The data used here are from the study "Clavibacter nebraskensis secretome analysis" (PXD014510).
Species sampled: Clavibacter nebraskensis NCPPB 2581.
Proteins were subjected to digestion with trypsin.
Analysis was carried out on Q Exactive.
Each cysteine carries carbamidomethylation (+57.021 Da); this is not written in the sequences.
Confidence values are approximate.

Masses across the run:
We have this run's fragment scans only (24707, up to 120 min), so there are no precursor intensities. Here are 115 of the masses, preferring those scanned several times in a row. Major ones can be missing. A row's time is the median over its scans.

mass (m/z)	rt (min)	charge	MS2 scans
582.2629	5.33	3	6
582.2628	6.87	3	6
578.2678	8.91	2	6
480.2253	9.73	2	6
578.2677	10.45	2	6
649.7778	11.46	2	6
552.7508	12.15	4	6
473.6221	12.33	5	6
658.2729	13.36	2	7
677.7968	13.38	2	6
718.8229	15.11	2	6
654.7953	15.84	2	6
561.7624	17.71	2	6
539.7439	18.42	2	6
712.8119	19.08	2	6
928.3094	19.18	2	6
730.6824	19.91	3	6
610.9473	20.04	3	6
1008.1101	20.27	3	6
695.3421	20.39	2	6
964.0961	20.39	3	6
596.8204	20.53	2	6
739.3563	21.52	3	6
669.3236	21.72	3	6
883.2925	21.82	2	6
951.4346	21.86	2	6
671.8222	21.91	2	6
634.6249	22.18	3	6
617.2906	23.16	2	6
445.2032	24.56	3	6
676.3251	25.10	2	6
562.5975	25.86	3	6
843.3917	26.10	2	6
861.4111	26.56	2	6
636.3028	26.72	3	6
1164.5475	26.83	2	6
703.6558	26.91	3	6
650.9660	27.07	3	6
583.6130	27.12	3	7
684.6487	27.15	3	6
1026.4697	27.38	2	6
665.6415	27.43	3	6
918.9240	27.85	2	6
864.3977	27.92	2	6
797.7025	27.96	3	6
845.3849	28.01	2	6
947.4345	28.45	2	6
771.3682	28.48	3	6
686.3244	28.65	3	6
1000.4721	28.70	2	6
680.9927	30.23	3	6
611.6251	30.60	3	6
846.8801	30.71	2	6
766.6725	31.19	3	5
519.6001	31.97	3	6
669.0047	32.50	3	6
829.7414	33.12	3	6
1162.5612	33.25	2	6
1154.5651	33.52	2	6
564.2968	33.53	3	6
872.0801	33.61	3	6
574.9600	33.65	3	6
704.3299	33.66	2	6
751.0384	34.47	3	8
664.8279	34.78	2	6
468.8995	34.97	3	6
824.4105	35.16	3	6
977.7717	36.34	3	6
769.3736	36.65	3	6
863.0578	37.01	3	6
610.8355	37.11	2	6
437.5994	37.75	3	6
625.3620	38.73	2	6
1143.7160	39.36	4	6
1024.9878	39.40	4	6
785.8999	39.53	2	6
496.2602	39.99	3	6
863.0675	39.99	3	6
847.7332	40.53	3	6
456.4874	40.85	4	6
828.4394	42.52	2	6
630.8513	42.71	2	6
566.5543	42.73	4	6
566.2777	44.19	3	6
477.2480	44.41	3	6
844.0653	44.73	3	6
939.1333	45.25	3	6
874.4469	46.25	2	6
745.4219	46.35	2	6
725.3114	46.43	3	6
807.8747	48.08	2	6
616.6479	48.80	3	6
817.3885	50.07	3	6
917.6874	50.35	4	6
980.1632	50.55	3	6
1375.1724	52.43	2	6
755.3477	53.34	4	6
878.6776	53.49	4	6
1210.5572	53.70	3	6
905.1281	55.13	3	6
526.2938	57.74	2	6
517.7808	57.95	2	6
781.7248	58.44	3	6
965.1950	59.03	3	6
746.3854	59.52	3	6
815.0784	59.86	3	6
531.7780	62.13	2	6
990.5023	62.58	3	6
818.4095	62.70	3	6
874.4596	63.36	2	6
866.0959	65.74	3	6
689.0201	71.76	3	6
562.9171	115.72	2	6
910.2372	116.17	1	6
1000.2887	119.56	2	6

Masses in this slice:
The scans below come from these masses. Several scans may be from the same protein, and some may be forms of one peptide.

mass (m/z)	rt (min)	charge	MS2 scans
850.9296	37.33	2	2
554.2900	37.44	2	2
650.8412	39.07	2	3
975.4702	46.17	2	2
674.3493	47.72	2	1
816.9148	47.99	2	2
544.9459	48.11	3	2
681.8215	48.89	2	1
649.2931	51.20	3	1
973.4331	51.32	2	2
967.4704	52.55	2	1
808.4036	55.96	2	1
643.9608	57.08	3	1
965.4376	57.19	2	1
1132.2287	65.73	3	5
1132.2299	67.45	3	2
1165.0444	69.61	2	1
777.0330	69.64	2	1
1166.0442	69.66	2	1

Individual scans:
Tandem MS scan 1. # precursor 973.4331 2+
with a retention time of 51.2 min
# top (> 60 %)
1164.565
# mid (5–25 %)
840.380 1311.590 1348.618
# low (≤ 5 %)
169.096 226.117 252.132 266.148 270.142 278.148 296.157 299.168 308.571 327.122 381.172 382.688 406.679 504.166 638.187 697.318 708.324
Potential peptides:
- FDGSDLM[Oxidation]PGAVGTDSFWK, probability 0.60
Annotation:
| m/z | ion |
|---|---|
| 226.117 | int. PGA |
| 504.166 | b5-H2O |
| 840.380 | y7 |
| 1164.565 | y11 |
| 1311.590 | y12 |

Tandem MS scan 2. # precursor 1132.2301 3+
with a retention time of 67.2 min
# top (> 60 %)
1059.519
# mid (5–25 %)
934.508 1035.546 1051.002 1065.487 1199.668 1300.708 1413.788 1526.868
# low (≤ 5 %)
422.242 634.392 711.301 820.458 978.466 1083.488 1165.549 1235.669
Potential peptides:
- VSPDGDVYAFLLPPTNEGDATTVTGGGELVGAFK, probability 0.60
Annotation:
| m/z | ion |
|---|---|
| 422.242 | y4 |
| 634.392 | y6 |
| 820.458 | y8 |
| 934.508 | y10 |
| 1035.546 | y11 |
| 1051.002 | y22-NH3^2+ |
| 1059.519 | y22^2+ |
| 1235.669 | y13 |

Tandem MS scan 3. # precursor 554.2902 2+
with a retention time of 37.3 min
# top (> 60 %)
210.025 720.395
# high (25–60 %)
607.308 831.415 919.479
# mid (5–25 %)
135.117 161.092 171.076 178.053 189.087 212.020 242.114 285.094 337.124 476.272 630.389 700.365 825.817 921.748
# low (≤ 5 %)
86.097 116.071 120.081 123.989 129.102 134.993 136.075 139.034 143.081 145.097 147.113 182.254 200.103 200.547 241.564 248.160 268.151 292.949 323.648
Potential peptides:
- STAQLMDLTK, probability 0.99
Annotation:
| m/z | ion |
|---|---|
| 86.097 | imm. L/I |
| 129.102 | y1-H2O |
| 147.113 | y1 |
| 161.092 | a2 |
| 171.076 | b2-H2O |
| 189.087 | b2 |
| 200.103 | int. AQ |
| 242.114 | b3-H2O |
| 248.160 | y2 |
| 476.272 | y4 |
| 607.308 | y5 |
| 720.395 | y6 |
| 831.415 | y7-NH3 |
| 919.479 | y8 |

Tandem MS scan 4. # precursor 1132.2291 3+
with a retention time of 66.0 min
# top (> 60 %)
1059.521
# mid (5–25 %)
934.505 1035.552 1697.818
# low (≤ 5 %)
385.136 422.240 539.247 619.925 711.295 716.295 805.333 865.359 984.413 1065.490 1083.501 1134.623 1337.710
Potential peptides:
- VSPDGDVYAFLLPPTNEGDATTVTGGGELVGAFK, probability 0.60
Annotation:
| m/z | ion |
|---|---|
| 385.136 | int. PDGD |
| 422.240 | y4 |
| 539.247 | int. PPTNE |
| 934.505 | y10 |
| 1035.552 | y11 |
| 1059.521 | y22^2+ |
| 1134.623 | y12 |

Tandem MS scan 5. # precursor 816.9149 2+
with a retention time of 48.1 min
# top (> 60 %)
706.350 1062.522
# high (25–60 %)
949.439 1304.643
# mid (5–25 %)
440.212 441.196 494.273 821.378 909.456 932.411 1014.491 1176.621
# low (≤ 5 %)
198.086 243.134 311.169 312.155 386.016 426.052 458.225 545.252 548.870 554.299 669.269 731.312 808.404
Potential peptides:
- QSIEILQDPDATFR, probability 0.99
Annotation:
| m/z | ion |
|---|---|
| 198.086 | b2-H2O |
| 243.134 | int. IE |
| 311.169 | b3-H2O |
| 312.155 | b3-NH3 |
| 440.212 | b4-H2O |
| 441.196 | b4-NH3 |
| 458.225 | b4 |
| 494.273 | y4 |
| 706.350 | y6 |
| 808.404 | parent-NH3^2+ |
| 821.378 | y7 |
| 909.456 | b8-H2O |
| 932.411 | y8-NH3 |
| 949.439 | y8 |
| 1062.522 | y9 |
| 1304.643 | y11 |

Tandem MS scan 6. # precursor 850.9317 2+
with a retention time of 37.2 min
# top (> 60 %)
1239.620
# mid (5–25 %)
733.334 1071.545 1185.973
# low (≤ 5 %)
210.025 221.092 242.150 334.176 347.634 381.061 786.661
Potential peptides:
- GYLQPAPAAVEENVDK, probability 0.90
Annotation:
| m/z | ion |
|---|---|
| 221.092 | b2 |
| 242.150 | int. LQ |
| 334.176 | b3 |
| 733.334 | y6 |
| 1239.620 | y12 |

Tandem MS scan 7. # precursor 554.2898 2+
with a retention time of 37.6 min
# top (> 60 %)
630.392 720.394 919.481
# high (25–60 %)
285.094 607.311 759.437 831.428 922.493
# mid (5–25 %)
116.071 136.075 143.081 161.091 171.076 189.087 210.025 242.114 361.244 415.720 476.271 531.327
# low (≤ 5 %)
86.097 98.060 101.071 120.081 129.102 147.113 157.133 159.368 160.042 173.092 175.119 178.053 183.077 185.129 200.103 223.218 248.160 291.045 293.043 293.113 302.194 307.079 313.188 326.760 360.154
The same precursor as scan 3 and at about the same time. Recurring here: that scan's b2, y1, y2, y4, y5, y6 and y8.
Potential peptides:
- STAQLMDLTK, probability 0.99
Annotation:
| m/z | ion |
|---|---|
| 86.097 | imm. L/I |
| 101.071 | imm. Q |
| 129.102 | y1-H2O |
| 147.113 | y1 |
| 161.091 | a2 |
| 171.076 | b2-H2O |
| 173.092 | int. TA |
| 189.087 | b2 |
| 200.103 | int. AQ |
| 242.114 | b3-H2O |
| 248.160 | y2 |
| 313.188 | int. AQL |
| 361.244 | y3 |
| 415.720 | y7-H2O^2+ |
| 476.271 | y4 |
| 607.311 | y5 |
| 720.394 | y6 |
| 831.428 | y7-NH3 |
| 919.481 | y8 |
Further peaks fit a co-eluting peptide: LAYEVSAVVR/2 at m/z 553.81, with y1 175.119, b2 185.129, y5 531.327, y6 630.392, y7 759.437, y8 922.493

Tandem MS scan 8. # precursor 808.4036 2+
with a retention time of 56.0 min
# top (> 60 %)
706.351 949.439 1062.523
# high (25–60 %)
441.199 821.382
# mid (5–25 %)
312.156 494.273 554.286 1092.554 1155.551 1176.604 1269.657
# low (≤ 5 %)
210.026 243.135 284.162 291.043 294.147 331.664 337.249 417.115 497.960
Against scan 5, the neutral mass is about 17.02 Da lighter. The peaks in common include scan 5's y4, y6, y7, y8 and y9. Moved by the same mass: scan 5's b4 to 441.199.
Potential peptides:
- [Gln->pyro-Glu]-QSIEILQDPDATFR, probability 0.99
Annotation:
| m/z | ion |
|---|---|
| 243.135 | int. IE |
| 284.162 | a3 |
| 294.147 | b3-H2O |
| 312.156 | b3 |
| 441.199 | b4 |
| 494.273 | y4 |
| 554.286 | b5 |
| 706.351 | y6 |
| 821.382 | y7 |
| 949.439 | y8 |
| 1062.523 | y9 |

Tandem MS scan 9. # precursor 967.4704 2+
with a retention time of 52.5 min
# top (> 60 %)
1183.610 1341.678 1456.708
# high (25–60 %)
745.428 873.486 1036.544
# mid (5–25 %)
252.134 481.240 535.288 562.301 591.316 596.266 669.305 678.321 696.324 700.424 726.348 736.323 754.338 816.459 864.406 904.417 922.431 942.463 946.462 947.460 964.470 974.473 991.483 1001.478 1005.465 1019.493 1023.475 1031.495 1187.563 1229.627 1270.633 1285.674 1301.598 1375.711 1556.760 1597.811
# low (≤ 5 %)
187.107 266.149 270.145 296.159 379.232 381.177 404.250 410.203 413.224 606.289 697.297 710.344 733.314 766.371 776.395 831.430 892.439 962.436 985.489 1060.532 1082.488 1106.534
Potential peptides:
- GYGTVDGTFYGAPLMASVK, probability 0.99
Annotation:
| m/z | ion |
|---|---|
| 187.107 | int. SV |
| 404.250 | y4 |
| 535.288 | y5 |
| 733.314 | b8-H2O |
| 745.428 | y7 |
| 816.459 | y8 |
| 873.486 | y9 |
| 1036.544 | y10 |
| 1183.610 | y11 |
| 1341.678 | y13 |
| 1456.708 | y14 |

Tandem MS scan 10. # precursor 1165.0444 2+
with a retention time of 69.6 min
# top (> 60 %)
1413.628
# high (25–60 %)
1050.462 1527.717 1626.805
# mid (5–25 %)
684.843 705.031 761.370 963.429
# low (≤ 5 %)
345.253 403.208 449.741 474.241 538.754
Potential peptides:
- SSDEITAVLSYLSSDTWANNR, probability 0.90
Annotation:
| m/z | ion |
|---|---|
| 403.208 | y3 |
| 474.241 | y4 |
| 761.370 | y6 |
| 963.429 | y8 |
| 1050.462 | y9 |
| 1413.628 | y12 |

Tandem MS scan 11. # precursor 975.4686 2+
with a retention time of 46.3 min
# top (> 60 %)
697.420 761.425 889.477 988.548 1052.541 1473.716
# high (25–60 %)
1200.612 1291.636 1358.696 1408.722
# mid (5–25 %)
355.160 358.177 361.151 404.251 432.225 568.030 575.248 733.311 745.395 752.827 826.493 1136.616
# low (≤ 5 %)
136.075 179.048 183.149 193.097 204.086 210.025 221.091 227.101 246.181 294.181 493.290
Against scan 9, this peptide measures about 16.00 Da heavier. The peaks in common include scan 9's y4. Moved by the same mass: scan 9's y7 to 761.425, y9 to 889.477, y10 to 1052.541.
Potential peptides:
- GYGTVDGTFYGAPLM[Oxidation]ASVK, probability 0.90
Annotation:
| m/z | ion |
|---|---|
| 136.075 | imm. Y |
| 193.097 | a2 |
| 221.091 | b2 |
| 246.181 | y2 |
| 358.177 | int. PLM[Oxidation] |
| 361.151 | b4-H2O |
| 404.251 | y4 |
| 575.248 | b6-H2O |
| 697.420 | y7-CH4SO |
| 733.311 | b8-H2O |
| 761.425 | y7 |
| 889.477 | y9 |
| 988.548 | y10-CH4SO |
| 1052.541 | y10 |

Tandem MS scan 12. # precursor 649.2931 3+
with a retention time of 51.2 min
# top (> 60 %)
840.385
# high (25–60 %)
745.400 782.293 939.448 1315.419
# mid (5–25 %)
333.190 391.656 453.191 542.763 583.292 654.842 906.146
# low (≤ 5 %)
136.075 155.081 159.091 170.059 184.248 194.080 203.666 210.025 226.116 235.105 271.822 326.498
Potential peptides:
- FDGSDLM[Oxidation]PGAVGTDSFWK, probability 0.60
Annotation:
| m/z | ion |
|---|---|
| 155.081 | int. PG |
| 159.091 | imm. W |
| 226.116 | int. PGA |
| 235.105 | a2 |
| 333.190 | y2 |
| 782.293 | b7 |
| 840.385 | y7 |
| 939.448 | y8 |

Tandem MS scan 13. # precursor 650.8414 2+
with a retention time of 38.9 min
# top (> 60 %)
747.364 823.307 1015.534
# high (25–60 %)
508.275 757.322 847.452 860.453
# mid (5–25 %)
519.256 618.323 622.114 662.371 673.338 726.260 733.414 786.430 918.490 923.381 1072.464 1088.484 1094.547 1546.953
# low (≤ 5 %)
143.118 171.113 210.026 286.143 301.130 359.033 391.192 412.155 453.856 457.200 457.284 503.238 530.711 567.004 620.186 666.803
Potential peptides:
- GLDPANASSDILK, probability 0.99
Annotation:
| m/z | ion |
|---|---|
| 143.118 | a2 |
| 171.113 | b2 |
| 286.143 | b3 |
| 508.275 | y10^2+ |
| 662.371 | y6 |
| 733.414 | y7 |
| 847.452 | y8 |
| 918.490 | y9 |
| 1015.534 | y10 |

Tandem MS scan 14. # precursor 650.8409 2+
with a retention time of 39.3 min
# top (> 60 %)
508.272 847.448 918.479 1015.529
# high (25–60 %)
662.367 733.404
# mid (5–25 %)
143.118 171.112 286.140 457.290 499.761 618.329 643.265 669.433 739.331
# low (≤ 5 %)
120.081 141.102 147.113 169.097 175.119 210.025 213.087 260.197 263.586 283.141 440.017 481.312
Same precursor as scan 13 and at about the same time. Recurring here: that scan's b2, b3, y6, y7, y8, y9, y10 and y10^2+.
Potential peptides:
- GLDPANASSDILK, probability 0.99
Annotation:
| m/z | ion |
|---|---|
| 141.102 | int. PA-CO |
| 143.118 | a2 |
| 147.113 | y1 |
| 169.097 | int. PA |
| 171.112 | b2 |
| 213.087 | int. DP |
| 260.197 | y2 |
| 283.141 | int. PAN |
| 286.140 | b3 |
| 499.761 | y10-NH3^2+ |
| 508.272 | y10^2+ |
| 662.367 | y6 |
| 733.404 | y7 |
| 847.448 | y8 |
| 918.479 | y9 |
| 1015.529 | y10 |

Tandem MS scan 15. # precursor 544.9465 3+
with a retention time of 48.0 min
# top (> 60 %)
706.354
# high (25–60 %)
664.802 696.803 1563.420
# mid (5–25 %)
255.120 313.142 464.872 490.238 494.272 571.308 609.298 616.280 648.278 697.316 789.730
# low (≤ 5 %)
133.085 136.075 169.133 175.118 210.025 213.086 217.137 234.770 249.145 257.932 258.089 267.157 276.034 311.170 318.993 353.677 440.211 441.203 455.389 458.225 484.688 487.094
Same neutral mass as scan 5, in a different charge state and at about the same time. The peaks in common include scan 5's b4, y4 and y6.
Potential peptides:
- QSIEILQDPDATFR, probability 0.90
Annotation:
| m/z | ion |
|---|---|
| 175.118 | y1 |
| 311.170 | b3-H2O |
| 353.677 | y6^2+ |
| 440.211 | b4-H2O |
| 441.203 | b4-NH3 |
| 458.225 | b4 |
| 494.272 | y4 |
| 571.308 | b5 |
| 609.298 | y5 |
| 706.354 | y6 |

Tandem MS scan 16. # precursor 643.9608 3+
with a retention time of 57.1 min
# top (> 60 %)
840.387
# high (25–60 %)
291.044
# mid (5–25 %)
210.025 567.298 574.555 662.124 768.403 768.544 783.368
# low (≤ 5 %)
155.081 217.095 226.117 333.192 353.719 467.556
Potential peptides:
- FDGSDLMPGAVGTDSFWK, probability 0.60
Annotation:
| m/z | ion |
|---|---|
| 155.081 | int. PG |
| 226.117 | int. PGA |
| 333.192 | y2 |
| 567.298 | y4 |
| 783.368 | y6 |
| 840.387 | y7 |

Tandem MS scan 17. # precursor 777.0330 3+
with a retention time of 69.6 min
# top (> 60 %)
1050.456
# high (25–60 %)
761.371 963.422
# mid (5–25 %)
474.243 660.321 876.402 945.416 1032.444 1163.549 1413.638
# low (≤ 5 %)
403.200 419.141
Same neutral mass as scan 10, in a different charge state and at about the same time. Shared peaks include that scan's y3, y4, y6, y8, y9 and y12.
Potential peptides:
- SSDEITAVLSYLSSDTWANNR, probability 0.99
Annotation:
| m/z | ion |
|---|---|
| 403.200 | y3 |
| 419.141 | b4 |
| 474.243 | y4 |
| 660.321 | y5 |
| 761.371 | y6 |
| 876.402 | y7 |
| 945.416 | y8-H2O |
| 963.422 | y8 |
| 1032.444 | y9-H2O |
| 1050.456 | y9 |
| 1163.549 | y10 |
| 1413.638 | y12 |

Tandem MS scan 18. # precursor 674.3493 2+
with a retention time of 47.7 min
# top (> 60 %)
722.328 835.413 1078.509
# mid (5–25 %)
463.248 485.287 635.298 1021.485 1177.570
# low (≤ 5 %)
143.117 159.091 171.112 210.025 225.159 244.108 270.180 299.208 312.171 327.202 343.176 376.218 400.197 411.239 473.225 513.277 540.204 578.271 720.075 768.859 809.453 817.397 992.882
Potential peptides:
- GIVGWLSGDSTQK, probability 0.99
Annotation:
| m/z | ion |
|---|---|
| 143.117 | a2 |
| 159.091 | imm. W |
| 171.112 | b2 |
| 244.108 | int. GW |
| 270.180 | b3 |
| 299.208 | a4 |
| 327.202 | b4 |
| 343.176 | int. VGW |
| 376.218 | y3 |
| 463.248 | y4 |
| 485.287 | a5 |
| 513.277 | b5 |
| 578.271 | y5 |
| 635.298 | y6 |
| 722.328 | y7 |
| 817.397 | y8-H2O |
| 835.413 | y8 |
| 1021.485 | y9 |
| 1078.509 | y10 |
| 1177.570 | y11 |

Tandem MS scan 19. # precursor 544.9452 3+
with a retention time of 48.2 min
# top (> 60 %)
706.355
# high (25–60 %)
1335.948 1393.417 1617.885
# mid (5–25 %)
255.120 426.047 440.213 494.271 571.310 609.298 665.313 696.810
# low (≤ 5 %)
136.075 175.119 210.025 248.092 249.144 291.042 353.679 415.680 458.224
The same neutral mass as scan 5, at another charge and at about the same time. Recurring here: scan 5's b4, y4 and y6.
Potential peptides:
- QSIEILQDPDATFR, probability 0.90
Annotation:
| m/z | ion |
|---|---|
| 175.119 | y1 |
| 353.679 | y6^2+ |
| 440.213 | b4-H2O |
| 458.224 | b4 |
| 494.271 | y4 |
| 571.310 | b5 |
| 609.298 | y5 |
| 706.355 | y6 |

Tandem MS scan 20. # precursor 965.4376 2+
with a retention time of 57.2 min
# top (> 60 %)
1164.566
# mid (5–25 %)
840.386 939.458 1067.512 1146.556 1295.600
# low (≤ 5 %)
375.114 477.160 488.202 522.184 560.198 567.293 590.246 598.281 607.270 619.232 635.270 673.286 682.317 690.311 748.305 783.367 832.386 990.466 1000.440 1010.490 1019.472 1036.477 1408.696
Potential peptides:
- FDGSDLMPGAVGTDSFWK, probability 0.99
Annotation:
| m/z | ion |
|---|---|
| 375.114 | int. DGSD |
| 522.184 | b5 |
| 567.293 | y4 |
| 607.270 | a6 |
| 635.270 | b6 |
| 682.317 | y5 |
| 748.305 | b7-H2O |
| 783.367 | y6 |
| 840.386 | y7 |
| 939.458 | y8 |
| 1010.490 | y9 |
| 1067.512 | y10 |
| 1146.556 | y11-H2O |
| 1164.566 | y11 |
| 1295.600 | y12 |
| 1408.696 | y13 |

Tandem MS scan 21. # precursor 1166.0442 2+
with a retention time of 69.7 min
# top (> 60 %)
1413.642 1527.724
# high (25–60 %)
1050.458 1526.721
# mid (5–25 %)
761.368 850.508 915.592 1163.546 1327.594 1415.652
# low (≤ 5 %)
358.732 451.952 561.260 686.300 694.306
Potential peptides:
- SSDEITAVLSYLSSDTWANNR at M+2, probability 0.90
Annotation:
| m/z | ion |
|---|---|
| 686.300 | b7-H2O |
| 761.368 | y6 |
| 1050.458 | y9 |
| 1163.546 | y10 |
| 1413.642 | y12 |
| 1526.721 | y13 |
| 1527.724 | y13 M+1 |

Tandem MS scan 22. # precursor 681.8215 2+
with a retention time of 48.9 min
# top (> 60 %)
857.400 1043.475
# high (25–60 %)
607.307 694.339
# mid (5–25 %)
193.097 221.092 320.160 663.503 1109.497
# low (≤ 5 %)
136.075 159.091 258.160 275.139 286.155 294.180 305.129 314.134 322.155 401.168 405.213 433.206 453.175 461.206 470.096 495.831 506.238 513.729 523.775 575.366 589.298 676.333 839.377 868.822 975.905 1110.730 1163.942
Potential peptides:
- GYVWYSPSEFK, probability 0.99
Annotation:
| m/z | ion |
|---|---|
| 136.075 | imm. Y |
| 159.091 | imm. W |
| 193.097 | a2 |
| 221.092 | b2 |
| 258.160 | int. VW-CO |
| 286.155 | int. VW |
| 294.180 | y2 |
| 314.134 | int. PSE |
| 320.160 | b3 |
| 401.168 | int. SPSE |
| 405.213 | y3-H2O |
| 506.238 | b4 |
| 513.729 | y8-NH3^2+ |
| 589.298 | y5-H2O |
| 607.307 | y5 |
| 676.333 | y6-H2O |
| 694.339 | y6 |
| 857.400 | y7 |
| 1043.475 | y8 |

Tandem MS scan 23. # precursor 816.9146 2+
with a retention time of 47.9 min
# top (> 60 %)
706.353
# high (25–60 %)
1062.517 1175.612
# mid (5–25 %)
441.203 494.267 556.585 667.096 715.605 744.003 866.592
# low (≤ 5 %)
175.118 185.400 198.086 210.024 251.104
The same precursor as scan 5 and at about the same time. The peaks in common include that scan's y4, y6 and y9.
Potential peptides:
- QSIEILQDPDATFR, probability 0.90
Annotation:
| m/z | ion |
|---|---|
| 175.118 | y1 |
| 198.086 | b2-H2O |
| 441.203 | b4-NH3 |
| 494.267 | y4 |
| 706.353 | y6 |
| 1062.517 | y9 |
| 1175.612 | y10 |

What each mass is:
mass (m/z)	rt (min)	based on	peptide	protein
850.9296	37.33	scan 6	GYLQPAPAAVEENVDK	Sugar ABC transporter, substrate-binding protein (A0AAI9EJN3)
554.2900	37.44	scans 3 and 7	STAQLMDLTK	Sugar ABC transporter, substrate-binding protein (A0AAI9EJN3)
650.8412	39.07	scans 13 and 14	GLDPANASSDILK	Sugar ABC transporter, substrate-binding protein (A0AAI9EJN3)
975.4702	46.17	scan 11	GYGTVDGTFYGAPLM[Oxidation]ASVK	Sugar ABC transporter, substrate-binding protein (A0AAI9EJN3)
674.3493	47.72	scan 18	GIVGWLSGDSTQK	Sugar ABC transporter, substrate-binding protein (A0AAI9EJN3)
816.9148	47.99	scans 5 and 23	QSIEILQDPDATFR	Sugar ABC transporter, substrate-binding protein (A0AAI9EJN3)
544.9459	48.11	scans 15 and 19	QSIEILQDPDATFR	Sugar ABC transporter, substrate-binding protein (A0AAI9EJN3)
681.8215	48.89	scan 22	GYVWYSPSEFK	Sugar ABC transporter, substrate-binding protein (A0AAI9EJN3)
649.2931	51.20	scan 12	FDGSDLM[Oxidation]PGAVGTDSFWK (uncertain)	Sugar ABC transporter, substrate-binding protein (A0AAI9EJN3), if the peptide is right
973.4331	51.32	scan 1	FDGSDLM[Oxidation]PGAVGTDSFWK (uncertain)	Sugar ABC transporter, substrate-binding protein (A0AAI9EJN3), if the peptide is right
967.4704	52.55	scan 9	GYGTVDGTFYGAPLMASVK	Sugar ABC transporter, substrate-binding protein (A0AAI9EJN3)
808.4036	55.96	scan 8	[Gln->pyro-Glu]-QSIEILQDPDATFR	Sugar ABC transporter, substrate-binding protein (A0AAI9EJN3)
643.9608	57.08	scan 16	FDGSDLMPGAVGTDSFWK (uncertain)	Sugar ABC transporter, substrate-binding protein (A0AAI9EJN3), if the peptide is right
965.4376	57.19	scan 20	FDGSDLMPGAVGTDSFWK	Sugar ABC transporter, substrate-binding protein (A0AAI9EJN3)
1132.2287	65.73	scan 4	VSPDGDVYAFLLPPTNEGDATTVTGGGELVGAFK (uncertain)	Sugar ABC transporter, substrate-binding protein (A0AAI9EJN3), if the peptide is right
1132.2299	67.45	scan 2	VSPDGDVYAFLLPPTNEGDATTVTGGGELVGAFK (uncertain)	Sugar ABC transporter, substrate-binding protein (A0AAI9EJN3), if the peptide is right
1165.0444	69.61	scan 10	SSDEITAVLSYLSSDTWANNR	Sugar ABC transporter, substrate-binding protein (A0AAI9EJN3)
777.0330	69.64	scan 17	SSDEITAVLSYLSSDTWANNR	Sugar ABC transporter, substrate-binding protein (A0AAI9EJN3)
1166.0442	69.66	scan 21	SSDEITAVLSYLSSDTWANNR at M+2	Sugar ABC transporter, substrate-binding protein (A0AAI9EJN3)

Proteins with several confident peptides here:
- Scans 3, 5, 6, 7, 8, 9, 10, 11, 13, 14, 15, 17, 18, 19, 20, 21, 22 and 23: 9 peptides of Sugar ABC transporter, substrate-binding protein (CMN_00826, A0AAI9EJN3). These scans cover residues 125-140, 148-177, 186-195, 353-373 and 385-442 of its 454 residues. Scans 1, 2, 4, 12 and 16 may belong here too.